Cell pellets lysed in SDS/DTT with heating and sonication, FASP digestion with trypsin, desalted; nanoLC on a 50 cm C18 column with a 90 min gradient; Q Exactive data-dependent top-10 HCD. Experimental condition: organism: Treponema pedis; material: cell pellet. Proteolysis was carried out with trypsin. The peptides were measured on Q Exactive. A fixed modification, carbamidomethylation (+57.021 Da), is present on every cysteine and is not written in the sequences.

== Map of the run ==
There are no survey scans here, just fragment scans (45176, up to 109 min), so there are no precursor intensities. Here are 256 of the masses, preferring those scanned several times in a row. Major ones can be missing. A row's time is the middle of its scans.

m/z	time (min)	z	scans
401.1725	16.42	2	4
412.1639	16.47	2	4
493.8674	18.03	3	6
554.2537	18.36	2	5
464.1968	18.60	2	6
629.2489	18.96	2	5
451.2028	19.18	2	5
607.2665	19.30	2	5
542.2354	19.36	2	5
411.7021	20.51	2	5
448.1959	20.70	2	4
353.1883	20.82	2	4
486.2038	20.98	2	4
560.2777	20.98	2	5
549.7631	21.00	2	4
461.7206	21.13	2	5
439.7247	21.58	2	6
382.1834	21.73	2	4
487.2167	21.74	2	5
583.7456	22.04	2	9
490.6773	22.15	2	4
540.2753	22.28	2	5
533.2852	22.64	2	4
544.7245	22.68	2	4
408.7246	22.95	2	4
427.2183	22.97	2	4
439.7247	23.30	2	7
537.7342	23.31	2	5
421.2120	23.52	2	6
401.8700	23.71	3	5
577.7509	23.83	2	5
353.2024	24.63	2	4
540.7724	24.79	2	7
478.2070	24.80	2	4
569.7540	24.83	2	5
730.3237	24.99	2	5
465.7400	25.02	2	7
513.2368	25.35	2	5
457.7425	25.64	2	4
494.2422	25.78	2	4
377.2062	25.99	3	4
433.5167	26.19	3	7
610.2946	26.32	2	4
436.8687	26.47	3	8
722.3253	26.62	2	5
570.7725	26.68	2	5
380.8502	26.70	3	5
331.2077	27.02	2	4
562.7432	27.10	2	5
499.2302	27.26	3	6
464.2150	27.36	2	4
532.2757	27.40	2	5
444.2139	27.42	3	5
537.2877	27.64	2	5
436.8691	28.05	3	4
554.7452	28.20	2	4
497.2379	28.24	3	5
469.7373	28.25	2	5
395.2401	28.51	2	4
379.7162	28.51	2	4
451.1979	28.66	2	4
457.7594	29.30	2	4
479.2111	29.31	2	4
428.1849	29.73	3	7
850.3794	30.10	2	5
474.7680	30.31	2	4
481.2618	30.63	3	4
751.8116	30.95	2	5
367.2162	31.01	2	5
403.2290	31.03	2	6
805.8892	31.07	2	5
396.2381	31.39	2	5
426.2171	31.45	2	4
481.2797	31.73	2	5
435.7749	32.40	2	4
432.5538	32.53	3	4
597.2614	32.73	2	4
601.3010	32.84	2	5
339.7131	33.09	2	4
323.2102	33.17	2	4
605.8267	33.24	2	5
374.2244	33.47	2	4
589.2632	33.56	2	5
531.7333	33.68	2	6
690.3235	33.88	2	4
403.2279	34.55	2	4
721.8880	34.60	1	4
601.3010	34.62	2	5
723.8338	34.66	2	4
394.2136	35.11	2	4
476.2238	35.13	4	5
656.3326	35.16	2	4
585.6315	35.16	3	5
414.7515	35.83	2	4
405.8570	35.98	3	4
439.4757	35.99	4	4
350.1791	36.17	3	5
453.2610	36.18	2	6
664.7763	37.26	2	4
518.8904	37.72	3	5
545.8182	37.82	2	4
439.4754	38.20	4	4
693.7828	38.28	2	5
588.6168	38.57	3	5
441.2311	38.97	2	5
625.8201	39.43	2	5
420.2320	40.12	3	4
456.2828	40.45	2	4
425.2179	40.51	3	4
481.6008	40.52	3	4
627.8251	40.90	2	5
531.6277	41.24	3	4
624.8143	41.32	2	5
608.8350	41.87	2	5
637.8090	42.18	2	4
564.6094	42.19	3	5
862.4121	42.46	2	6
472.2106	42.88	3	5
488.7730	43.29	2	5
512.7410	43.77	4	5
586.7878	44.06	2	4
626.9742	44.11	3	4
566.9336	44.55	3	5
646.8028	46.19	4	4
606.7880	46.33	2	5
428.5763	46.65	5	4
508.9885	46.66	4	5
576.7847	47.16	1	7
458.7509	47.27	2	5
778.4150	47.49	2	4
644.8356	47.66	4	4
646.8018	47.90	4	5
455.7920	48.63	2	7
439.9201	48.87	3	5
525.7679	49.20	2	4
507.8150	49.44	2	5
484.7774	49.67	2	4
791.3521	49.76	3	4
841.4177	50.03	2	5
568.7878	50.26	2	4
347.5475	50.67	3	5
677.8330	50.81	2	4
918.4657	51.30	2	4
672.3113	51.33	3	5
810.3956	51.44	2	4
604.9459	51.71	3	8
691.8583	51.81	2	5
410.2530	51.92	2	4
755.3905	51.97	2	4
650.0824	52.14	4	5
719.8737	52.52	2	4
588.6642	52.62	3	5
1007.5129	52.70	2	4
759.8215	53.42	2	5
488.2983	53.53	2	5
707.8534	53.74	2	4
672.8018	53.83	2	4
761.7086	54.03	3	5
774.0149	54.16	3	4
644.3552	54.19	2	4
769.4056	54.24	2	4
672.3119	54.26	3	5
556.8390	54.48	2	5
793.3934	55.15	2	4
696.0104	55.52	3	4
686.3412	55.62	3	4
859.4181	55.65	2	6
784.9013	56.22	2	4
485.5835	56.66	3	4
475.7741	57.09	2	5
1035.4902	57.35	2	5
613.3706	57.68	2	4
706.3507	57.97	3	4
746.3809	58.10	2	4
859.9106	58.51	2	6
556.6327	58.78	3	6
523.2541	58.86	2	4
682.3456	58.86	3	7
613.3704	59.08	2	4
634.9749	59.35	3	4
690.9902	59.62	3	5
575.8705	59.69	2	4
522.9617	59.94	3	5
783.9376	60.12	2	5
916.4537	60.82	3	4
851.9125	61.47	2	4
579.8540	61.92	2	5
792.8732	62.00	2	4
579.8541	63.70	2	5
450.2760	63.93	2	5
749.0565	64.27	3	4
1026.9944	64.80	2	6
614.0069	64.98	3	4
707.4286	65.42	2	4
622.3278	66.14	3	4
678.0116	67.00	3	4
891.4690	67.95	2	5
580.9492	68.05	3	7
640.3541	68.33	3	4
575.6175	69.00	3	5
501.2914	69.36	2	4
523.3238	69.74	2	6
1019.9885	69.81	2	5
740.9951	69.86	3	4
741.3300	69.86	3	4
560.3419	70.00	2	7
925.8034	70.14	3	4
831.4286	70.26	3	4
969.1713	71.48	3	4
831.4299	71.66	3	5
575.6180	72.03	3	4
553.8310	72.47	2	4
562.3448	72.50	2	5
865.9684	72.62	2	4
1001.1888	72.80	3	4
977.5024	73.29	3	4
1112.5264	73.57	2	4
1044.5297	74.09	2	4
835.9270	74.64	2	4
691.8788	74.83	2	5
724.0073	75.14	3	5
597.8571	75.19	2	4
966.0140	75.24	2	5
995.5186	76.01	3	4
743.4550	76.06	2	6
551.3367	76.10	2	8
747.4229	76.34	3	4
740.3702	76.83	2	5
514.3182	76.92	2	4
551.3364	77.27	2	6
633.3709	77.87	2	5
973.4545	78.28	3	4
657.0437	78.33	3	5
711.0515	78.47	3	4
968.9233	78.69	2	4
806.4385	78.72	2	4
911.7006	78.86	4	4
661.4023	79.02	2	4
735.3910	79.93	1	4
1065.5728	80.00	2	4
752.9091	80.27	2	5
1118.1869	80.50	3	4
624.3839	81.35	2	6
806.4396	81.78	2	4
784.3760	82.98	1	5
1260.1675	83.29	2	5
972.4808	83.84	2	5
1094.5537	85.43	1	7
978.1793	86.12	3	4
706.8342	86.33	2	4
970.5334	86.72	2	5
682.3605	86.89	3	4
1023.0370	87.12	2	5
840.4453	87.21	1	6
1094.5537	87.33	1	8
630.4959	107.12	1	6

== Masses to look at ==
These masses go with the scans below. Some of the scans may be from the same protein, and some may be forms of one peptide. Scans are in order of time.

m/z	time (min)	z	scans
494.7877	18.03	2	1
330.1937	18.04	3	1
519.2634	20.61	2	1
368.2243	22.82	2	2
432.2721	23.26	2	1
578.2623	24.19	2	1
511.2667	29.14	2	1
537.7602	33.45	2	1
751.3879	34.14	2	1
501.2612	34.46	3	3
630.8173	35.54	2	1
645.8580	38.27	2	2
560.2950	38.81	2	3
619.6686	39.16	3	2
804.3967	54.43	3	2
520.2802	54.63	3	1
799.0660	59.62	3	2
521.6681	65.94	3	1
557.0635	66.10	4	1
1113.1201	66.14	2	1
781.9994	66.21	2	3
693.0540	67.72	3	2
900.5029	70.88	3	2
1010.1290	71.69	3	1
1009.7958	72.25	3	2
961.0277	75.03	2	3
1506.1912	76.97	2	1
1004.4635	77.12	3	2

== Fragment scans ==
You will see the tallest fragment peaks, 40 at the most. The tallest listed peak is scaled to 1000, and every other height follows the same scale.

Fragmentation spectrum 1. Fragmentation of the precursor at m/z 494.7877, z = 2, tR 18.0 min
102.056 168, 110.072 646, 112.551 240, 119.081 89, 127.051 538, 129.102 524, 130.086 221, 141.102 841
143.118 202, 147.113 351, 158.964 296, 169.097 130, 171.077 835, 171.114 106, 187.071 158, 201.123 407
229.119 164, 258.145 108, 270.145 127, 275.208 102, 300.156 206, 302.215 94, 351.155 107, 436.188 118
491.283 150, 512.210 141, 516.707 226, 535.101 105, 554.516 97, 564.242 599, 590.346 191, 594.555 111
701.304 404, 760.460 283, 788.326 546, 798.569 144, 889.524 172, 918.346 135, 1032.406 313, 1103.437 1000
Putative IDs: {"VEAVVTDKK": "99%"}
Protein: NADH oxidase (TPE_0842, S5ZYX1, Treponema pedis)
Marked peaks: 102.056 = imm E; 129.102 = y1-18; 130.086 = y1-17; 147.113 = y1; 201.123 = a2; 229.119 = b2; 275.208 = y2; 300.156 = b3; 491.283 = y4; 590.346 = y5; 760.460 = y7

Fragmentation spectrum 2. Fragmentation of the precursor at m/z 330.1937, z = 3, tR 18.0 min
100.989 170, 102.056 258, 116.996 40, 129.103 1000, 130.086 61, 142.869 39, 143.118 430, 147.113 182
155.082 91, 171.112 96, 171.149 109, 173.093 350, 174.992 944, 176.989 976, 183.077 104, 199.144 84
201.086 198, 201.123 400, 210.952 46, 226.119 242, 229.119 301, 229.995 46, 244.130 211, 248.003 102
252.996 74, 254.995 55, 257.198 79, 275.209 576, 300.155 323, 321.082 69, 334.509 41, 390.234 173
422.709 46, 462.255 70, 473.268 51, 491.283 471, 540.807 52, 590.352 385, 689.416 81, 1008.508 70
The same neutral mass as scan 1, in a different charge state and at about the same time. Shared peaks include that scan's b2, b3, y1, y2, y4 and y5.
Putative IDs: {"VEAVVTDKK": "99%"}
Protein: NADH oxidase (TPE_0842, S5ZYX1, Treponema pedis)
Marked peaks: 102.056 = imm E; 129.103 = y1-18; 130.086 = y1-17; 147.113 = y1; 201.123 = a2; 229.119 = b2; 257.198 = y2-18; 275.209 = y2; 300.155 = b3; 390.234 = y3; 473.268 = y4-18; 491.283 = y4; 590.352 = y5; 689.416 = y6

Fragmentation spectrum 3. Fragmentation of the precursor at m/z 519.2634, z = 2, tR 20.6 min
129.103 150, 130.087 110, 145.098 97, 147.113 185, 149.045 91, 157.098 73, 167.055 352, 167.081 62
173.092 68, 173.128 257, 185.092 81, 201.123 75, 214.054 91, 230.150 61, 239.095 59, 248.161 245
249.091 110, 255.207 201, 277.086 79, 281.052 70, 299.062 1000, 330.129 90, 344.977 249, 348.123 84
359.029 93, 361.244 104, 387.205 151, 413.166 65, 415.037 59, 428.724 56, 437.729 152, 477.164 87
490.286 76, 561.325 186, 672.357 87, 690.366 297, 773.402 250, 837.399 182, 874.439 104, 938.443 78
Putative IDs: {"VTM(+15.99)EAEITK": "99%"}
Protein: NADH oxidase (TPE_0842, S5ZYX1, Treponema pedis)
Marked peaks: 129.103 = y1-18; 130.087 = y1-17; 147.113 = y1; 173.128 = a2; 201.123 = b2; 230.150 = y2-18; 248.161 = y2; 330.129 = int(EAE); 348.123 = int(M(+15.99)EA); 361.244 = y3; 477.164 = int(M(+15.99)EAE); 490.286 = y4; 561.325 = y5; 672.357 = y6-18; 690.366 = y6; 773.402 = y7-64; 837.399 = y7; 938.443 = y8

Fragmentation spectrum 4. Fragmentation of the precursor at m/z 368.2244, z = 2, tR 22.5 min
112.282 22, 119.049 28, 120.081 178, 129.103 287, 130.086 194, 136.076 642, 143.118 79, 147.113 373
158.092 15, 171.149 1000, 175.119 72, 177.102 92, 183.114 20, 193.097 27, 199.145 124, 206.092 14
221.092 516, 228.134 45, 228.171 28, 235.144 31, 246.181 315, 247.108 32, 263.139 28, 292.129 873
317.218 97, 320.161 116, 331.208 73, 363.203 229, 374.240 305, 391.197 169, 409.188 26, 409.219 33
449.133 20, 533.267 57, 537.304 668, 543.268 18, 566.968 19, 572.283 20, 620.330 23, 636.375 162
Putative IDs: {"VVYGAVK": "99%"}
Protein: NADH oxidase (TPE_0842, S5ZYX1, Treponema pedis)
Marked peaks: 129.103 = y1-18; 130.086 = y1-17; 136.076 = imm Y; 147.113 = y1; 171.149 = a2; 193.097 = int(YG-28); 199.145 = b2; 221.092 = int(YG); 228.134 = int(GAV); 228.171 = y2-18; 235.144 = int(VY-28); 246.181 = y2; 263.139 = int(VY); 292.129 = int(YGA); 317.218 = y3; 320.161 = int(VYG); 374.240 = y4; 391.197 = int(VYGA); 537.304 = y5; 636.375 = y6

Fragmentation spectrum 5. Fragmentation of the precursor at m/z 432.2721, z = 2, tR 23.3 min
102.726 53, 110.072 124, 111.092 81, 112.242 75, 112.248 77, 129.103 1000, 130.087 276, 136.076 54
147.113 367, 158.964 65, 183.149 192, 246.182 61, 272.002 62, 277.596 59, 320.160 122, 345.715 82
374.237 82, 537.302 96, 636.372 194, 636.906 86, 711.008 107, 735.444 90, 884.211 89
Against scan 4, this peptide measures about 128.10 Da heavier. Recurring here: that scan's y1, y2, y4, y5 and y6.
Putative IDs: {"KVVYGAVK": "99%"}
Protein: NADH oxidase (TPE_0842, S5ZYX1, Treponema pedis)
Marked peaks: 129.103 = y1-18; 130.087 = y1-17; 136.076 = imm Y; 147.113 = y1; 246.182 = y2; 320.160 = int(VYG); 374.237 = y4; 537.302 = y5; 636.372 = y6; 735.444 = y7

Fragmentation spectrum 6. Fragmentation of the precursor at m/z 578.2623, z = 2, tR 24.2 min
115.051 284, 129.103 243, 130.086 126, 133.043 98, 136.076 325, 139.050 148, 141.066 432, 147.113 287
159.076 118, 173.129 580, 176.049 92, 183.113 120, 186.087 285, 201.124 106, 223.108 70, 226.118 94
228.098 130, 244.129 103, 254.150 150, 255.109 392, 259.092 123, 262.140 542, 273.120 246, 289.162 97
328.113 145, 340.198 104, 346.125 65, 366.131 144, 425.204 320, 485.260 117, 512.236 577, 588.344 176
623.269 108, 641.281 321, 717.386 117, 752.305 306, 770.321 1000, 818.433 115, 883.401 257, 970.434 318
Putative IDs: {"GGASIEESYDK": "99%"}
Protein: NADH oxidase (TPE_0842, S5ZYX1, Treponema pedis)
Marked peaks: 115.051 = b2; 129.103 = y1-18; 130.086 = y1-17; 136.076 = imm Y; 141.066 = int(AS-18); 147.113 = y1; 159.076 = int(AS); 173.129 = int(SI-28); 183.113 = int(SI-18); 186.087 = b3; 201.124 = int(SI); 244.129 = y2-18; 255.109 = b4-18; 259.092 = int(EE); 262.140 = y2; 273.120 = b4; 328.113 = int(EES-18); 346.125 = int(EES); 366.131 = int(SYD); 425.204 = y3; 512.236 = y4; 623.269 = y5-18; 641.281 = y5; 752.305 = y6-18; 770.321 = y6; 883.401 = y7; 970.434 = y8

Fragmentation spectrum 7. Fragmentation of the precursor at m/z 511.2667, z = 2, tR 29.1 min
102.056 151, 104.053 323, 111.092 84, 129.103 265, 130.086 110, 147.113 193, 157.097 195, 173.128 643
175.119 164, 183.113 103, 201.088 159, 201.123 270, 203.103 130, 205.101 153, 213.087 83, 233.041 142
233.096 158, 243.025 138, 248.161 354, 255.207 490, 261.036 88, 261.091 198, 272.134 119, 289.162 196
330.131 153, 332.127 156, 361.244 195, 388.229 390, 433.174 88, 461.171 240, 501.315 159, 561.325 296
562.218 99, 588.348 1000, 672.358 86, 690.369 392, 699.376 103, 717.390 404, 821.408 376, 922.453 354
Compared with scan 3, this peptide measures about 15.99 Da lighter. Recurring here: scan 3's b2, y1, y2, y3, y5 and y6. Shifted by that mass: scan 3's y7 to 821.408, y8 to 922.453.
Putative IDs: {"VTMEAEITK": "99%"}
Protein: NADH oxidase (TPE_0842, S5ZYX1, Treponema pedis)
Marked peaks: 102.056 = imm E; 104.053 = imm M; 129.103 = y1-18; 130.086 = y1-17; 147.113 = y1; 173.128 = a2; 183.113 = b2-18; 201.123 = b2; 248.161 = y2; 330.131 = int(EAE); 332.127 = int(MEA); 361.244 = y3; 433.174 = int(TMEA); 461.171 = int(MEAE); 561.325 = y5; 672.358 = y6-18; 690.369 = y6; 821.408 = y7; 922.453 = y8

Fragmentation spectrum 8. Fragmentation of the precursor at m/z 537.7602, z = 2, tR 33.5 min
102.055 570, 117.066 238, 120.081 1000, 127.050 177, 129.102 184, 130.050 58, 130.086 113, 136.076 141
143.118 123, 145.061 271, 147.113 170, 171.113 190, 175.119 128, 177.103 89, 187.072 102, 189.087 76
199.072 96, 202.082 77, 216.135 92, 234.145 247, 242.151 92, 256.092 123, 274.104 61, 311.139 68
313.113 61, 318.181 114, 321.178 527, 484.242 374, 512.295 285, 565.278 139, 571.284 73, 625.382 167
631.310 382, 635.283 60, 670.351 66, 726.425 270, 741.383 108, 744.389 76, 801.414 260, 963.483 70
Putative IDs: {"GSEGLFYSSK": "99%"}
Protein: NADH oxidase (TPE_0842, S5ZYX1, Treponema pedis)
Marked peaks: 102.055 = imm E; 117.066 = a2; 120.081 = imm F; 127.050 = b2-18; 129.102 = y1-18; 130.086 = y1-17; 136.076 = imm Y; 143.118 = int(GL-28); 145.061 = b2; 147.113 = y1; 171.113 = int(GL); 187.072 = int(EG); 216.135 = y2-18; 234.145 = y2; 256.092 = b3-18; 274.104 = b3; 311.139 = int(FY); 313.113 = b4-18; 318.181 = int(GLF); 321.178 = y3; 484.242 = y4; 631.310 = y5; 744.389 = y6; 801.414 = y7
Probable second peptide in the scan: SGGFTISHLR/2 at m/z 537.79, with 175.119 = y1; 202.082 = b3; 512.295 = y4; 625.382 = y5; 726.425 = y6

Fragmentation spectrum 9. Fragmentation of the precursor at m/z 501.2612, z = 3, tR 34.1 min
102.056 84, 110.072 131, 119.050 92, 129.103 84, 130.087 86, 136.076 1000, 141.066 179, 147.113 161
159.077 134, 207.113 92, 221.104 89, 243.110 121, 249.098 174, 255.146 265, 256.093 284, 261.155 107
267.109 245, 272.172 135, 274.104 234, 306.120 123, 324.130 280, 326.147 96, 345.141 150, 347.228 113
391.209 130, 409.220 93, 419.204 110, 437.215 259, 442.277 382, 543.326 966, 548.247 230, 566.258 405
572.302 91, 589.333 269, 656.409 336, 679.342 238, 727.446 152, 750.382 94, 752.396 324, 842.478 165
Putative IDs: {"EHGIELAYNQTVK": "99%"}
Protein: NADH oxidase (TPE_0842, S5ZYX1, Treponema pedis)
Marked peaks: 102.056 = a1; 110.072 = imm H; 129.103 = y1-18; 130.087 = y1-17; 136.076 = imm Y; 147.113 = y1; 243.110 = int(NQ); 249.098 = b2-18; 267.109 = b2; 306.120 = b3-18; 324.130 = b3; 347.228 = y3; 409.220 = a4; 419.204 = b4-18; 437.215 = b4; 548.247 = b5-18; 566.258 = b5; 572.302 = y5-17; 589.333 = y5; 679.342 = b6; 750.382 = b7; 752.396 = y6
Probable second peptide in the scan: GTDAITGLPR/2 at m/z 500.78, with 159.077 = b2; 272.172 = y2; 274.104 = b3; 345.141 = b4; 442.277 = y4; 543.326 = y5; 656.409 = y6; 727.446 = y7; 842.478 = y8

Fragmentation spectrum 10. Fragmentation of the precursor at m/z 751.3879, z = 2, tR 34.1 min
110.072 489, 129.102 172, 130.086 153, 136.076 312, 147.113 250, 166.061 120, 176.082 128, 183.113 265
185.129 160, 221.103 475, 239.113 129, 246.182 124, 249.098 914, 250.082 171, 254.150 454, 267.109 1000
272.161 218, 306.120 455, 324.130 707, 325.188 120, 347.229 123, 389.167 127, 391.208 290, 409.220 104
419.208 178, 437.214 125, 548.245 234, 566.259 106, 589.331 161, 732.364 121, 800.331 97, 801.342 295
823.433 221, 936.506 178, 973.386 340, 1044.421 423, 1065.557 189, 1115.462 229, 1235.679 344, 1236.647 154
The same neutral mass as scan 9, in a different charge state and at about the same time. The peaks in common include that scan's b2, b3, b4, b5, y1, y3 and y5.
Putative IDs: {"EHGIELAYNQTVK": "99%"}
Protein: NADH oxidase (TPE_0842, S5ZYX1, Treponema pedis)
Marked peaks: 110.072 = imm H; 129.102 = y1-18; 130.086 = y1-17; 136.076 = imm Y; 147.113 = y1; 185.129 = int(LA); 239.113 = a2; 246.182 = y2; 249.098 = b2-18; 267.109 = b2; 306.120 = b3-18; 324.130 = b3; 347.229 = y3; 409.220 = a4; 419.208 = b4-18; 437.214 = b4; 548.245 = b5-18; 566.259 = b5; 589.331 = y5; 732.364 = b7-18; 823.433 = y7; 936.506 = y8; 1065.557 = y9; 1235.679 = y11

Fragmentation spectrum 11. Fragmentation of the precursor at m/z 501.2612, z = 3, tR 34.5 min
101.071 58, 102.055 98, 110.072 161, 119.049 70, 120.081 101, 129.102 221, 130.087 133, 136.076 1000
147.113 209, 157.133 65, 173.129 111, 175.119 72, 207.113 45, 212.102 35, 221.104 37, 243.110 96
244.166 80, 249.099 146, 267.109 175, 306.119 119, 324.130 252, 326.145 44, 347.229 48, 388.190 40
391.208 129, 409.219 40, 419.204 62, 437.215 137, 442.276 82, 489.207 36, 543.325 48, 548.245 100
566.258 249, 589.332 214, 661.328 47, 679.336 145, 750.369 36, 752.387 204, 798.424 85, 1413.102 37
The same precursor as scan 9 and at about the same time. Recurring here: scan 9's b3, b4, b5, b6, y1, y3, y5 and y6.
Putative IDs: {"EHGIELAYNQTVK": "99%"}
Protein: NADH oxidase (TPE_0842, S5ZYX1, Treponema pedis)
Marked peaks: 101.071 = imm Q; 102.055 = a1; 110.072 = imm H; 129.102 = y1-18; 130.087 = y1-17; 136.076 = imm Y; 147.113 = y1; 243.110 = int(NQ); 249.099 = b2-18; 267.109 = b2; 306.119 = b3-18; 324.130 = b3; 347.229 = y3; 409.219 = a4; 419.204 = b4-18; 437.215 = b4; 548.245 = b5-18; 566.258 = b5; 589.332 = y5; 661.328 = b6-18; 679.336 = b6; 752.387 = y6

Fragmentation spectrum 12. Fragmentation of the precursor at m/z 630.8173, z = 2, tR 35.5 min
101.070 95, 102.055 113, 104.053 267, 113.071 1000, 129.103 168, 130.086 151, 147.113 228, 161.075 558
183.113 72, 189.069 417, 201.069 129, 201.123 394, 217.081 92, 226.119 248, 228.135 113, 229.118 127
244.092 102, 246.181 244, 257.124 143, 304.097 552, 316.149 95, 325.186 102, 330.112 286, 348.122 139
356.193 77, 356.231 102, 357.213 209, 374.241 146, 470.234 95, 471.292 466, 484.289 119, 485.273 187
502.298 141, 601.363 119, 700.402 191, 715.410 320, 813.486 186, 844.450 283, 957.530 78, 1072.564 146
Putative IDs: {"GMDLENVQQVK": "99%"}
Protein: NADH oxidase (TPE_0842, S5ZYX1, Treponema pedis)
Marked peaks: 101.070 = imm Q; 102.055 = imm E; 104.053 = imm M; 129.103 = y1-18; 130.086 = y1-17; 147.113 = y1; 161.075 = a2; 189.069 = b2; 201.123 = int(DL-28); 228.135 = int(VQ); 229.118 = int(DL); 244.092 = int(EN); 246.181 = y2; 257.124 = int(QQ); 304.097 = b3; 356.193 = int(VQQ); 356.231 = y3-18; 357.213 = y3-17; 374.241 = y3; 470.234 = int(NVQQ); 484.289 = y4-18; 485.273 = y4-17; 502.298 = y4; 601.363 = y5; 715.410 = y6; 844.450 = y7; 957.530 = y8; 1072.564 = y9

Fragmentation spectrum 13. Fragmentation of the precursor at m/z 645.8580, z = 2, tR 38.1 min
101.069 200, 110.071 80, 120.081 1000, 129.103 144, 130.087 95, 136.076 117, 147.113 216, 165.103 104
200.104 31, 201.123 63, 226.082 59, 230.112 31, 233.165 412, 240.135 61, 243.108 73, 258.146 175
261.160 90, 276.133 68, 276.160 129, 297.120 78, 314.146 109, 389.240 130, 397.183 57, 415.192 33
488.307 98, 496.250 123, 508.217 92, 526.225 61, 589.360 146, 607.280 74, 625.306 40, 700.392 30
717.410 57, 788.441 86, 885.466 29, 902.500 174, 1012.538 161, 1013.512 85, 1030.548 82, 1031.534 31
Putative IDs: {"IFQNAQTVIEK": "99%"}
Protein: NADH oxidase (TPE_0842, S5ZYX1, Treponema pedis)
Marked peaks: 120.081 = imm F; 129.103 = y1-18; 130.087 = y1-17; 147.113 = y1; 200.104 = int(AQ); 201.123 = int(TV); 230.112 = int(QT); 233.165 = a2; 243.108 = int(QN); 258.146 = y2-18; 261.160 = b2; 276.133 = int(FQ); 276.160 = y2; 314.146 = int(QNA); 389.240 = y3; 415.192 = int(NAQT); 488.307 = y4; 589.360 = y5; 700.392 = y6-17; 717.410 = y6; 788.441 = y7; 885.466 = y8-17; 902.500 = y8; 1012.538 = y9-18; 1013.512 = y9-17; 1030.548 = y9

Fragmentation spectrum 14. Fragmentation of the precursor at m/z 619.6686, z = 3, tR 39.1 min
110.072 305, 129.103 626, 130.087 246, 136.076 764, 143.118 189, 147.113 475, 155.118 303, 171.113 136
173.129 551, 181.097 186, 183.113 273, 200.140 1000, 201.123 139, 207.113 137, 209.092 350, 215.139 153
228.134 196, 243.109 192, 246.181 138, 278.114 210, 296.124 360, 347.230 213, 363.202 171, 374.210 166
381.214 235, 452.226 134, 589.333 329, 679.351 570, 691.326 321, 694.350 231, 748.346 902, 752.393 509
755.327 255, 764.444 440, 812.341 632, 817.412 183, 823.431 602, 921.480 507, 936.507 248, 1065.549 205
Relative to scan 9, the neutral mass is about 355.22 Da heavier. The peaks in common include scan 9's y1, y3, y5 and y6. Shifted by that mass: scan 9's b3 to 679.351 (b6 here), b5 to 921.480 (b8 here).
Putative IDs: {"NLKEHGIELAYNQTVK": "99%"}
Protein: NADH oxidase (TPE_0842, S5ZYX1, Treponema pedis)
Marked peaks: 110.072 = imm H; 129.103 = y1-18; 130.087 = y1-17; 136.076 = imm Y; 143.118 = int(GI-28); 147.113 = y1; 171.113 = int(GI); 173.129 = int(TV-28); 183.113 = int(TV-18); 200.140 = a2; 201.123 = int(TV); 228.134 = b2; 243.109 = int(NQ); 246.181 = y2; 278.114 = int(YN); 347.230 = y3; 452.226 = int(KEHG); 589.333 = y5; 679.351 = b6; 752.393 = y6; 823.431 = y7; 921.480 = b8; 936.507 = y8; 1065.549 = y9

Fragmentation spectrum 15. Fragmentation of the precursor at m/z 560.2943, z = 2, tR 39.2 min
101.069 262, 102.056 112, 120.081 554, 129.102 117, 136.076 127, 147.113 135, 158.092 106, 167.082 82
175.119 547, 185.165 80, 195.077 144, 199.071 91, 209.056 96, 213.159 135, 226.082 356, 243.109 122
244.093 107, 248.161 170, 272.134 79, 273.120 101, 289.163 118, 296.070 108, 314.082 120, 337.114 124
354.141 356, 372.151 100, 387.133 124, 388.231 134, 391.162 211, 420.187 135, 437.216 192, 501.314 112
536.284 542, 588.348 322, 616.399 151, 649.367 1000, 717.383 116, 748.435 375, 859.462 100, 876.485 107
Putative IDs: {"ENQVIVFDR": "99%"}
Protein: NADH oxidase (TPE_0842, S5ZYX1, Treponema pedis)
Marked peaks: 102.056 = a1; 120.081 = imm F; 158.092 = y1-17; 175.119 = y1; 185.165 = int(VI-28); 213.159 = int(VI); 226.082 = b2-18; 243.109 = int(NQ); 244.093 = b2; 272.134 = y2-18; 273.120 = y2-17; 354.141 = b3-18; 372.151 = b3; 420.187 = y3-17; 437.216 = y3; 536.284 = y4; 649.367 = y5; 748.435 = y6; 859.462 = y7-17; 876.485 = y7

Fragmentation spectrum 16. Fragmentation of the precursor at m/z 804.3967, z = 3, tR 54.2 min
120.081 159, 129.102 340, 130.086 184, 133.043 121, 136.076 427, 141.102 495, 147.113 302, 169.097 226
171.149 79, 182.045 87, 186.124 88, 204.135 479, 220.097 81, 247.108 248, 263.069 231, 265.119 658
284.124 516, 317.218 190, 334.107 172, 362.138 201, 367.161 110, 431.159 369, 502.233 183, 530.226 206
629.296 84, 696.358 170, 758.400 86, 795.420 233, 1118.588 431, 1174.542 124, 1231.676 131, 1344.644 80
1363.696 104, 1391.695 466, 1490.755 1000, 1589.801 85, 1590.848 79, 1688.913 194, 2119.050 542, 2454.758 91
Putative IDs: {"EYPADM(+15.99)VVVCIGFRPNTELGK": "99%"}
Protein: NADH oxidase (TPE_0842, S5ZYX1, Treponema pedis)
Marked peaks: 120.081 = imm F; 129.102 = y1-18; 130.086 = y1-17; 133.043 = imm C(cam); 136.076 = imm Y; 141.102 = int(PA-28); 147.113 = y1; 169.097 = int(PA); 186.124 = y2-18; 204.135 = y2; 247.108 = int(M(+15.99)V); 263.069 = int(DM(+15.99)); 265.119 = a2; 284.124 = int(PAD); 317.218 = y3; 334.107 = int(ADM(+15.99)); 362.138 = int(DM(+15.99)V); 431.159 = int(PADM(+15.99)); 530.226 = int(PADM(+15.99)V); 629.296 = int(PADM(+15.99)VV); 696.358 = y12^2+; 758.400 = y7; 795.420 = y14^2+; 1118.588 = y10; 1231.676 = y11; 1391.695 = y12; 1490.755 = y13; 1688.913 = y15; 2119.050 = y19

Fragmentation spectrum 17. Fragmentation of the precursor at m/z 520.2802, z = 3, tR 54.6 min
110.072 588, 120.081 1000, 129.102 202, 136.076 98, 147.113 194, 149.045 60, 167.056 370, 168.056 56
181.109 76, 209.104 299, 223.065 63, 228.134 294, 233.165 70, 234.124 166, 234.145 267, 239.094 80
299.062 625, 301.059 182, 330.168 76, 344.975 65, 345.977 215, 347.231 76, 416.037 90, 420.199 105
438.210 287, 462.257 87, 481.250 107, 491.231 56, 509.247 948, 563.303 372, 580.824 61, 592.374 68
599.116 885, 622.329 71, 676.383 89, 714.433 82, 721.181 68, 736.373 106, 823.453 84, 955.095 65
Putative IDs: {"HAGTAAINFLTDLSK": "99%"}
Protein: NADH oxidase (TPE_0842, S5ZYX1, Treponema pedis)
Marked peaks: 110.072 = imm H; 120.081 = imm F; 129.102 = y1-18; 147.113 = y1; 181.109 = a2; 209.104 = b2; 228.134 = int(IN); 234.145 = y2; 330.168 = int(LTD); 347.231 = y3; 420.199 = b5-18; 438.210 = b5; 462.257 = y4; 481.250 = a6; 491.231 = b6-18; 509.247 = b6; 563.303 = y5; 622.329 = b7; 676.383 = y6; 736.373 = b8; 823.453 = y7

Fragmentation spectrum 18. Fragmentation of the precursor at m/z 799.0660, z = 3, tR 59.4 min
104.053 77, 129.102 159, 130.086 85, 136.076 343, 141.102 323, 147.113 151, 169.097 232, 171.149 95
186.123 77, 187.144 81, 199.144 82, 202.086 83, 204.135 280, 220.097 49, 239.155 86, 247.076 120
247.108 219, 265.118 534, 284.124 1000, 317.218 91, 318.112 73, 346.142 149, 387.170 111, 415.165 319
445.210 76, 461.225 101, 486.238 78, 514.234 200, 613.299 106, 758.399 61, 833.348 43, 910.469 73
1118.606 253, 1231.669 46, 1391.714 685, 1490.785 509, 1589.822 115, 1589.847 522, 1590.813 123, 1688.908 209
Compared with scan 16, the neutral mass is about 15.99 Da lighter. The peaks in common include scan 16's y2, y3, y7, y10, y11, y12, y13 and y15.
Putative IDs: {"EYPADMVVVCIGFRPNTELGK": "99%"}
Protein: NADH oxidase (TPE_0842, S5ZYX1, Treponema pedis)
Marked peaks: 104.053 = imm M; 129.102 = y1-18; 130.086 = y1-17; 136.076 = imm Y; 141.102 = int(PA-28); 147.113 = y1; 169.097 = int(PA); 171.149 = int(VV-28); 186.123 = y2-18; 199.144 = int(VV); 204.135 = y2; 247.076 = int(DM); 265.118 = a2; 284.124 = int(PAD); 317.218 = y3; 318.112 = int(ADM); 346.142 = int(DMV); 415.165 = int(PADM); 445.210 = int(DMVV); 514.234 = int(PADMV); 613.299 = int(PADMVV); 758.399 = y7; 910.469 = y16^2+; 1118.606 = y10; 1231.669 = y11; 1391.714 = y12; 1490.785 = y13; 1589.847 = y14; 1688.908 = y15

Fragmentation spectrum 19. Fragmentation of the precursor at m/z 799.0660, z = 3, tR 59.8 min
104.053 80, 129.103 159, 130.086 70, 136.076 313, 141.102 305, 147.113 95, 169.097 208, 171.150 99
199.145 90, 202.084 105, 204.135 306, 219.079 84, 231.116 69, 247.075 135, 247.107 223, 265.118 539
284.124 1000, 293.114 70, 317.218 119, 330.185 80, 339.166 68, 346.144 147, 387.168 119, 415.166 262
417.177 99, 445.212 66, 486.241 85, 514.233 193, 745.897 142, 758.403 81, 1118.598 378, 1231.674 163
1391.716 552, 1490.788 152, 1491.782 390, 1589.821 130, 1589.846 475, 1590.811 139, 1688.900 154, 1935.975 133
The same precursor as scan 18 and at about the same time. Shared peaks include that scan's y3, y7, y10, y11, y12, y13, y14 and y15.
Putative IDs: {"EYPADMVVVCIGFRPNTELGK": "99%"}
Protein: NADH oxidase (TPE_0842, S5ZYX1, Treponema pedis)
Marked peaks: 104.053 = imm M; 129.103 = y1-18; 130.086 = y1-17; 136.076 = imm Y; 141.102 = int(PA-28); 147.113 = y1; 169.097 = int(PA); 171.150 = int(VV-28); 199.145 = int(VV); 204.135 = y2; 219.079 = int(DM-28); 231.116 = int(MV); 247.075 = int(DM); 265.118 = a2; 284.124 = int(PAD); 293.114 = b2; 317.218 = y3; 330.185 = int(MVV); 346.144 = int(DMV); 415.166 = int(PADM); 417.177 = int(ADMV); 445.212 = int(DMVV); 514.233 = int(PADMV); 745.897 = y13^2+; 758.403 = y7; 1118.598 = y10; 1231.674 = y11; 1391.716 = y12; 1490.788 = y13; 1589.846 = y14; 1688.900 = y15

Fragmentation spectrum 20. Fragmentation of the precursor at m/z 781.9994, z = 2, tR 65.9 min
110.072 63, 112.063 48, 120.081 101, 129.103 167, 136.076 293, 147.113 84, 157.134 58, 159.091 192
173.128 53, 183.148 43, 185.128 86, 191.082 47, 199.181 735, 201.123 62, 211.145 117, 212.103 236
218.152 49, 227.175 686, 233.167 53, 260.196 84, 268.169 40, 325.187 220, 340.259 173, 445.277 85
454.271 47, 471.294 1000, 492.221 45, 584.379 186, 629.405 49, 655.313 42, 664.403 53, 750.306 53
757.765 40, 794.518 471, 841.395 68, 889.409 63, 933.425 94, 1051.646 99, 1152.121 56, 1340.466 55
Putative IDs: {"LILATGSLPILPNIK": "99%"}
Protein: NADH oxidase (TPE_0842, S5ZYX1, Treponema pedis)
Marked peaks: 129.103 = y1-18; 147.113 = y1; 157.134 = int(LA-28); 173.128 = int(SL-28); 183.148 = int(LP-28); 185.128 = int(LA); 199.181 = a2; 201.123 = int(SL); 211.145 = int(LP); 212.103 = int(PN); 227.175 = b2; 260.196 = y2; 325.187 = int(LPN); 340.259 = b3; 454.271 = y4-17; 471.294 = y4; 584.379 = y5; 794.518 = y7; 1051.646 = y10

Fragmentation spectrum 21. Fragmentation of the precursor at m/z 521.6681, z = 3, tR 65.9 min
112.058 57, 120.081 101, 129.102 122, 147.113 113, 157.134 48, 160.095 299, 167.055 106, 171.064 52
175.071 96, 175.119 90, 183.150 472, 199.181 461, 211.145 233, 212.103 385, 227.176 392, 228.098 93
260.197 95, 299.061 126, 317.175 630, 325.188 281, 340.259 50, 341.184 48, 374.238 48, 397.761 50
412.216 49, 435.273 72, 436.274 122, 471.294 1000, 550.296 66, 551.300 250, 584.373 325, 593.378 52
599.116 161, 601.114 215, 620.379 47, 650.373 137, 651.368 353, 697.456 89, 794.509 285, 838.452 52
The same neutral mass as scan 20, in a different charge state and at about the same time. Shared peaks include scan 20's b2, b3, y1, y2, y4, y5 and y7.
Putative IDs: {"LILATGSLPILPNIK": "99%"}
Protein: NADH oxidase (TPE_0842, S5ZYX1, Treponema pedis)
Marked peaks: 129.102 = y1-18; 147.113 = y1; 199.181 = a2; 227.176 = b2; 260.197 = y2; 325.188 = int(LPN); 340.259 = b3; 374.238 = y3; 397.761 = y7^2+; 471.294 = y4; 584.373 = y5; 697.456 = y6; 794.509 = y7

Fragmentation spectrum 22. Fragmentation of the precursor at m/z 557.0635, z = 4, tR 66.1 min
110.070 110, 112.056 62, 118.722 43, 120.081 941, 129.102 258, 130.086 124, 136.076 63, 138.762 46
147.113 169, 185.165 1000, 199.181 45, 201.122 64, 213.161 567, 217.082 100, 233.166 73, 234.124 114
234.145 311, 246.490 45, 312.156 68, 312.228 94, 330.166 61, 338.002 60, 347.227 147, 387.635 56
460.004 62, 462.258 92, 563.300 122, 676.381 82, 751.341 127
Against scan 17, the neutral mass is about 666.41 Da heavier. Recurring here: scan 17's y1, y2, y3, y4, y5 and y6.
Putative IDs: {"IVVIGANHAGTAAINFLTDLSK": "90%"}
Protein: NADH oxidase (TPE_0842, S5ZYX1, Treponema pedis)
Marked peaks: 110.070 = imm H; 120.081 = imm F; 129.102 = y1-18; 130.086 = y1-17; 147.113 = y1; 185.165 = a2; 201.122 = int(LS); 213.161 = b2; 217.082 = int(TD); 234.145 = y2; 312.156 = int(LTD-18); 312.228 = b3; 330.166 = int(LTD); 347.227 = y3; 462.258 = y4; 563.300 = y5; 676.381 = y6

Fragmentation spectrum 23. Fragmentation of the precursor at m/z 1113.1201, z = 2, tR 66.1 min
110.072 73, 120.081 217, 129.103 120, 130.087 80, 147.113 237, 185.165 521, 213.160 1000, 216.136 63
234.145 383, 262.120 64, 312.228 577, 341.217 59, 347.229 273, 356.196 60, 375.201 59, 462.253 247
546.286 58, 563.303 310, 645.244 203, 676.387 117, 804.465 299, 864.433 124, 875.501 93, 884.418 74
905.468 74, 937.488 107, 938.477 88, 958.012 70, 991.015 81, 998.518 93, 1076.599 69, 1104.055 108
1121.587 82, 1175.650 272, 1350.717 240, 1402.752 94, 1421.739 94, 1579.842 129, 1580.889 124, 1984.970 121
Same neutral mass as scan 22, at another charge and at about the same time. The peaks in common include scan 22's b2, b3, y1, y2, y3, y4, y5 and y6.
Putative IDs: {"IVVIGANHAGTAAINFLTDLSK": "99%"}
Protein: NADH oxidase (TPE_0842, S5ZYX1, Treponema pedis)
Marked peaks: 110.072 = imm H; 120.081 = imm F; 129.103 = y1-18; 130.087 = y1-17; 147.113 = y1; 185.165 = a2; 213.160 = b2; 216.136 = y2-18; 234.145 = y2; 262.120 = int(NF); 312.228 = b3; 341.217 = int(VIGA); 347.229 = y3; 375.201 = int(INF); 462.253 = y4; 546.286 = y5-17; 563.303 = y5; 676.387 = y6; 804.465 = b8; 875.501 = b9; 937.488 = y8; 998.518 = y20-17^2+; 1175.650 = b13; 1350.717 = y13; 1402.752 = b15; 1421.739 = y14

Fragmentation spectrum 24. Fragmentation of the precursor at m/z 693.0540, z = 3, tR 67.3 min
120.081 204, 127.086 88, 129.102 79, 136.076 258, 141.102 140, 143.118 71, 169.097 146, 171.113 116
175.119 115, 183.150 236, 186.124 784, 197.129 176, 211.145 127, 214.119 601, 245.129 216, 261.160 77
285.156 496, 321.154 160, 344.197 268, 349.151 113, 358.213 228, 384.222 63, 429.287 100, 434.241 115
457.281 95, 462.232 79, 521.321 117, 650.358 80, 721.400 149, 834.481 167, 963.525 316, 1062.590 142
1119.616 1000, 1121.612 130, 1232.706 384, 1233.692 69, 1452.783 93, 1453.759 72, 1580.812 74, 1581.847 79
Putative IDs: {"NVAVIGAGYIGVELAEAFKR": "99%"}
Protein: NADH oxidase (TPE_0842, S5ZYX1, Treponema pedis)
Marked peaks: 120.081 = imm F; 136.076 = imm Y; 143.118 = int(VA-28); 171.113 = int(VA); 175.119 = y1; 186.124 = a2; 214.119 = b2; 261.160 = y4^2+; 285.156 = b3; 349.151 = int(GAGY); 384.222 = b4; 521.321 = y4; 650.358 = y5; 721.400 = y6; 834.481 = y7; 963.525 = y8; 1062.590 = y9; 1119.616 = y10; 1232.706 = y11; 1452.783 = y13

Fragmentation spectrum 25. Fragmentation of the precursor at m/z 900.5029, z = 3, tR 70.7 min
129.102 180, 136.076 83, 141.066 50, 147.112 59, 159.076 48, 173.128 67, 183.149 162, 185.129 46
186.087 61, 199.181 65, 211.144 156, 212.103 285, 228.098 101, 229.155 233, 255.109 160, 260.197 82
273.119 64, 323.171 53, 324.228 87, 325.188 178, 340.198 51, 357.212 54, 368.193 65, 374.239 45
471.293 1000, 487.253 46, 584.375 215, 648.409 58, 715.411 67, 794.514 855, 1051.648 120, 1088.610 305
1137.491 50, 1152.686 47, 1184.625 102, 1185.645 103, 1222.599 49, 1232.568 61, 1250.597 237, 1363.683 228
Compared with scan 20, this peptide measures about 1136.50 Da heavier. Recurring here: that scan's y1, y2, y4, y5, y7 and y10. Moved by the same mass: scan 20's b2 to 1363.683 (b13 here).
Putative IDs: {"GGASIEESYDKLILATGSLPILPNIK": "99%"}
Protein: NADH oxidase (TPE_0842, S5ZYX1, Treponema pedis)
Marked peaks: 129.102 = y1-18; 136.076 = imm Y; 141.066 = int(AS-18); 147.112 = y1; 159.076 = int(AS); 183.149 = int(LP-28); 185.129 = int(LA); 186.087 = b3; 211.144 = int(LP); 212.103 = int(PN); 255.109 = b4-18; 260.197 = y2; 273.119 = b4; 324.228 = int(LPI); 325.188 = int(LPN); 357.212 = y3-17; 368.193 = b5-18; 374.239 = y3; 471.293 = y4; 584.375 = y5; 648.409 = int(PILPNI); 794.514 = y7; 1051.648 = y10; 1137.491 = b11; 1152.686 = y11; 1222.599 = a12; 1232.568 = b12-18; 1250.597 = b12; 1363.683 = b13

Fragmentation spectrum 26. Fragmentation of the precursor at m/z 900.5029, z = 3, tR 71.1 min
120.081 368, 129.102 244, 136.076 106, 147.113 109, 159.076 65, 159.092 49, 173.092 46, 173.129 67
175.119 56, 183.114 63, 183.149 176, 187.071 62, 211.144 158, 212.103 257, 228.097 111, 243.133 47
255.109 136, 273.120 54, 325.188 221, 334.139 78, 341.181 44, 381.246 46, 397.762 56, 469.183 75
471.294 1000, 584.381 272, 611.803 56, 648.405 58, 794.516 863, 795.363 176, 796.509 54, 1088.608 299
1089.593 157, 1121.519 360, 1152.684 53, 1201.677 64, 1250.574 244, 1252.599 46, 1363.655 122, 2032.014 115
Same precursor as scan 25 and at about the same time. The peaks in common include that scan's b4, y1, y4, y5 and y7.
Putative IDs: {"GGASIEESYDKLILATGSLPILPNIK": "90%"}
Protein: NADH oxidase (TPE_0842, S5ZYX1, Treponema pedis)
Marked peaks: 129.102 = y1-18; 136.076 = imm Y; 147.113 = y1; 159.076 = int(AS); 173.092 = int(AT); 183.149 = int(LP-28); 211.144 = int(LP); 212.103 = int(PN); 243.133 = int(IE); 255.109 = b4-18; 273.120 = b4; 325.188 = int(LPN); 397.762 = y7^2+; 471.294 = y4; 584.381 = y5; 648.405 = int(PILPNI); 794.516 = y7

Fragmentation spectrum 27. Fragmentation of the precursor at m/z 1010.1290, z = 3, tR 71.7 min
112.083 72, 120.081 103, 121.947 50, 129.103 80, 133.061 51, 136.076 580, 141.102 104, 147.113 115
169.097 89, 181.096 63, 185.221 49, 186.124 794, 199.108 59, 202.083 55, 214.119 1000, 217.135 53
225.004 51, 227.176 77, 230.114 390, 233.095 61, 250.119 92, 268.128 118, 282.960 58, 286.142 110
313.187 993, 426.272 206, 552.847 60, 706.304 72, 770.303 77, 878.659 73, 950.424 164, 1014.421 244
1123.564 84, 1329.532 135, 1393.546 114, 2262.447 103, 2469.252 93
Putative IDs: {"NVVLIDSMPTSLSNYYDTPFTEM(+15.99)MDK as its M+1 isotope": "60%", "NVVLIDSMPTSLSNYYDTPFTEMM(+15.99)DK as its M+1 isotope": "30%"}
The site of the modification is ambiguous.
Protein: NADH oxidase (TPE_0842, S5ZYX1, Treponema pedis)
Marked peaks (best match): 120.081 = imm F; 129.103 = y1-18; 136.076 = imm Y; 147.113 = y1; 181.096 = int(PT-18); 186.124 = a2; 199.108 = int(PT); 202.083 = int(SN); 214.119 = b2; 227.176 = int(LI); 268.128 = int(PTS-18); 286.142 = int(PTS); 313.187 = b3; 426.272 = b4; 706.304 = y6-64; 770.303 = y6; 950.424 = y8-64; 1014.421 = y8; 1393.546 = y11

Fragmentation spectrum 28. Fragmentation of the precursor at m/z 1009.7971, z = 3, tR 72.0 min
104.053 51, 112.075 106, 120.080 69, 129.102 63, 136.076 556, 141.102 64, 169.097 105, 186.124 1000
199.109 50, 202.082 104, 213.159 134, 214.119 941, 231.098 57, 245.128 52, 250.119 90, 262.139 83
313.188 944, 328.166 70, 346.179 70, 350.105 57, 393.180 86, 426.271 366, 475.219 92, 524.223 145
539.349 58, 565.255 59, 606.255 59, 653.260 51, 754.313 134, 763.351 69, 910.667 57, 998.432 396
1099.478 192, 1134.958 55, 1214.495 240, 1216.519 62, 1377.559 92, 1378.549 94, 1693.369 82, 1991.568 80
Putative IDs: {"NVVLIDSM(+15.99)PTSLSNYYDTPFTEMMDK": "99%"}
Protein: NADH oxidase (TPE_0842, S5ZYX1, Treponema pedis)
Marked peaks: 104.053 = imm M; 120.080 = imm F; 129.102 = y1-18; 136.076 = imm Y; 186.124 = a2; 199.109 = int(PT); 202.082 = int(SN); 213.159 = int(VL); 214.119 = b2; 231.098 = int(TE); 245.128 = int(PF); 262.139 = y2; 313.188 = b3; 393.180 = y3; 426.271 = b4; 475.219 = int(PFTE); 524.223 = y4; 539.349 = b5; 606.255 = int(PFTEM); 653.260 = y5; 754.313 = y6; 998.432 = y8; 1099.478 = y9; 1134.958 = y19-18^2+; 1214.495 = y10; 1377.559 = y11

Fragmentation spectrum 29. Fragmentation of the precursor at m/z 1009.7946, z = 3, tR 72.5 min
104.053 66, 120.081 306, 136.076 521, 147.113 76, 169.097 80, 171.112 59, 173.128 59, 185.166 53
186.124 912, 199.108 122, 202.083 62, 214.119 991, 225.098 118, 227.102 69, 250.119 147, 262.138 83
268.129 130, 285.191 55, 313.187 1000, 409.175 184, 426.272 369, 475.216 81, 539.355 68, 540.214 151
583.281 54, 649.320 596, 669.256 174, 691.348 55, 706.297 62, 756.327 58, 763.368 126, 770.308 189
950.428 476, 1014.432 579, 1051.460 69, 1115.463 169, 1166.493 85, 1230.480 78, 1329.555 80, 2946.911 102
Same precursor as scan 28 and at about the same time. A modification may sit on another residue here, which would move the fragments between the two sites. The peaks in common include scan 28's b2, b3, b4, b5 and y2.
Putative IDs: {"NVVLIDSMPTSLSNYYDTPFTEMM(+15.99)DK": "95%"}
Protein: NADH oxidase (TPE_0842, S5ZYX1, Treponema pedis)
Marked peaks: 104.053 = imm M; 120.081 = imm F; 136.076 = imm Y; 147.113 = y1; 171.112 = int(PT-28); 186.124 = a2; 199.108 = int(PT); 202.083 = int(SN); 214.119 = b2; 262.138 = y2; 285.191 = a3; 313.187 = b3; 409.175 = y3; 426.272 = b4; 475.216 = int(PFTE); 539.355 = b5; 540.214 = y4; 669.256 = y5; 770.308 = y6; 950.428 = y8-64; 1014.432 = y8; 1115.463 = y9

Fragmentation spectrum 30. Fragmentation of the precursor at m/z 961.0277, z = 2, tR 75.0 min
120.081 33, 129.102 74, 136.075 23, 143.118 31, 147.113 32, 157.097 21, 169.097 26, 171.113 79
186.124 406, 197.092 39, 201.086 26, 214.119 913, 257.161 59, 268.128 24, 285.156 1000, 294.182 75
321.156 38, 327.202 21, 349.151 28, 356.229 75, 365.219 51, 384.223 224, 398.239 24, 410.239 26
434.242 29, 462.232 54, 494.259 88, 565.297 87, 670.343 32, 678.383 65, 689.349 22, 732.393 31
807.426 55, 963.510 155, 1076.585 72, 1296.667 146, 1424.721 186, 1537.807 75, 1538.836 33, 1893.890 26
Relative to scan 24, the neutral mass is about 156.10 Da lighter. Shared peaks include that scan's b2, b3 and b4. Moved by the same mass: that scan's y4 to 365.219 (y3 here), y5 to 494.259 (y4 here), y6 to 565.297 (y5 here), y7 to 678.383 (y6 here), y8 to 807.426 (y7 here).
Putative IDs: {"NVAVIGAGYIGVELAEAFK": "99%"}
Protein: NADH oxidase (TPE_0842, S5ZYX1, Treponema pedis)
Marked peaks: 120.081 = imm F; 129.102 = y1-18; 136.075 = imm Y; 143.118 = int(VA-28); 147.113 = y1; 157.097 = int(GV); 171.113 = int(VA); 186.124 = a2; 197.092 = b2-17; 201.086 = int(AE); 214.119 = b2; 257.161 = a3; 268.128 = b3-17; 285.156 = b3; 294.182 = y2; 349.151 = int(GAGY); 356.229 = a4; 365.219 = y3; 384.223 = b4; 494.259 = y4; 565.297 = y5; 678.383 = y6; 807.426 = y7; 963.510 = y9; 1076.585 = y10; 1296.667 = y12; 1424.721 = y14; 1537.807 = y15; 1538.836 = b16-18

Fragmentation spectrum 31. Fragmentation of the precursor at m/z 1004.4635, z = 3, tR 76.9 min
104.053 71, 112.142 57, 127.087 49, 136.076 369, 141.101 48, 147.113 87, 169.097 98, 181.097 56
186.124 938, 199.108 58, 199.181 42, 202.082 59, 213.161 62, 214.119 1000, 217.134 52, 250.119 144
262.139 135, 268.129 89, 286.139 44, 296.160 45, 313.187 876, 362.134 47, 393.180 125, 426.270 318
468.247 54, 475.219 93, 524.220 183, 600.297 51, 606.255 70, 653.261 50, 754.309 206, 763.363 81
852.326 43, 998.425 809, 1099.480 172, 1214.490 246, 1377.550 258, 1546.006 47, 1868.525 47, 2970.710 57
Relative to scan 29, this peptide measures about 15.99 Da lighter. Recurring here: scan 29's b2, b3, b4, y1 and y2. Moved by the same mass: that scan's y3 to 393.180, y4 to 524.220, y5 to 653.261, y6 to 754.309, y8 to 998.425.
Putative IDs: {"NVVLIDSMPTSLSNYYDTPFTEMMDK": "99%"}
Protein: NADH oxidase (TPE_0842, S5ZYX1, Treponema pedis)
Marked peaks: 104.053 = imm M; 136.076 = imm Y; 147.113 = y1; 181.097 = int(PT-18); 186.124 = a2; 199.108 = int(PT); 202.082 = int(SN); 213.161 = int(VL); 214.119 = b2; 262.139 = y2; 268.129 = int(PTS-18); 286.139 = int(PTS); 296.160 = b3-17; 313.187 = b3; 362.134 = int(TEM); 393.180 = y3; 426.270 = b4; 475.219 = int(PFTE); 524.220 = y4; 600.297 = int(PTSLSN); 606.255 = int(PFTEM); 653.261 = y5; 754.309 = y6; 998.425 = y8; 1099.480 = y9

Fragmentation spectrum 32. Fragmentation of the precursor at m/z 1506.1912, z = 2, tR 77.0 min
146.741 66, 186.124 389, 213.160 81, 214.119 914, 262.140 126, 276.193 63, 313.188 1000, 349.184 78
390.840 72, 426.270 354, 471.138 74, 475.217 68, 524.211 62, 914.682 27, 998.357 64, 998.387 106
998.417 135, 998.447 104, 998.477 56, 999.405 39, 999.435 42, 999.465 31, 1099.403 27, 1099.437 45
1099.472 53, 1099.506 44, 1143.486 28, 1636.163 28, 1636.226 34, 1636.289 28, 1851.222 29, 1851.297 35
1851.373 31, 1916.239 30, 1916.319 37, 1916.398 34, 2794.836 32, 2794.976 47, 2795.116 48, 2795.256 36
Same neutral mass as scan 31, at another charge and at about the same time. The peaks in common include scan 31's b2, b3, b4, y2, y4, y8 and y9.
Putative IDs: {"NVVLIDSMPTSLSNYYDTPFTEMMDK": "90%"}
Protein: NADH oxidase (TPE_0842, S5ZYX1, Treponema pedis)
Marked peaks: 186.124 = a2; 213.160 = int(VL); 214.119 = b2; 262.140 = y2; 313.188 = b3; 426.270 = b4; 475.217 = int(PFTE); 524.211 = y4; 998.417 = y8; 1099.472 = y9

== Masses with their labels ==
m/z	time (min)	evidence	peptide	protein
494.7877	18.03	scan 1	VEAVVTDKK	NADH oxidase (S5ZYX1)
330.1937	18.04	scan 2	VEAVVTDKK	NADH oxidase (S5ZYX1)
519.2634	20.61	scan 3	VTM(+15.99)EAEITK	NADH oxidase (S5ZYX1)
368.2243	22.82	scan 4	VVYGAVK	NADH oxidase (S5ZYX1)
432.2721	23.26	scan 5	KVVYGAVK	NADH oxidase (S5ZYX1)
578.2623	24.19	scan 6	GGASIEESYDK	NADH oxidase (S5ZYX1)
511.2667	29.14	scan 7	VTMEAEITK	NADH oxidase (S5ZYX1)
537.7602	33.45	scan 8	GSEGLFYSSK	NADH oxidase (S5ZYX1)
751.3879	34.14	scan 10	EHGIELAYNQTVK	NADH oxidase (S5ZYX1)
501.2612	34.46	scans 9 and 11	EHGIELAYNQTVK	NADH oxidase (S5ZYX1)
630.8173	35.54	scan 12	GMDLENVQQVK	NADH oxidase (S5ZYX1)
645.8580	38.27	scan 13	IFQNAQTVIEK	NADH oxidase (S5ZYX1)
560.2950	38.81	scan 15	ENQVIVFDR	NADH oxidase (S5ZYX1)
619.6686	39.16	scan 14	NLKEHGIELAYNQTVK	NADH oxidase (S5ZYX1)
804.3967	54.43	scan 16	EYPADM(+15.99)VVVCIGFRPNTELGK	NADH oxidase (S5ZYX1)
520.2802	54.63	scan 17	HAGTAAINFLTDLSK	NADH oxidase (S5ZYX1)
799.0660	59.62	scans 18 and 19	EYPADMVVVCIGFRPNTELGK	NADH oxidase (S5ZYX1)
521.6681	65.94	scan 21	LILATGSLPILPNIK	NADH oxidase (S5ZYX1)
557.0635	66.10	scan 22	IVVIGANHAGTAAINFLTDLSK	NADH oxidase (S5ZYX1)
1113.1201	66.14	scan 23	IVVIGANHAGTAAINFLTDLSK	NADH oxidase (S5ZYX1)
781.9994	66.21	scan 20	LILATGSLPILPNIK	NADH oxidase (S5ZYX1)
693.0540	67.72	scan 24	NVAVIGAGYIGVELAEAFKR	NADH oxidase (S5ZYX1)
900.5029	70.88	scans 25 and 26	GGASIEESYDKLILATGSLPILPNIK	NADH oxidase (S5ZYX1)
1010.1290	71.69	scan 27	NVVLIDSMPTSLSNYYDTPFTEM(+15.99)MDK as its M+1 isotope (site uncertain)	NADH oxidase (S5ZYX1)
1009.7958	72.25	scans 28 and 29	NVVLIDSM(+15.99)PTSLSNYYDTPFTEMMDK	NADH oxidase (S5ZYX1)
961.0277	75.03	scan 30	NVAVIGAGYIGVELAEAFK	NADH oxidase (S5ZYX1)
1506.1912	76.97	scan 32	NVVLIDSMPTSLSNYYDTPFTEMMDK	NADH oxidase (S5ZYX1)
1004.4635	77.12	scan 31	NVVLIDSMPTSLSNYYDTPFTEMMDK	NADH oxidase (S5ZYX1)

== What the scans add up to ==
- Scans 1, 2, 3, 4, 5, 6, 7, 8, 9, 10, 11, 12, 13, 14, 15, 16, 17, 18, 19, 20, 21, 22, 23, 24, 25, 26, 27, 28, 29, 30, 31 and 32: 19 peptides of NADH oxidase (TPE_0842, S5ZYX1, Treponema pedis). These scans cover residues 16-46, 67-76, 86-94, 100-155, 163-182, 186-227 and 235-264 of its 456 residues.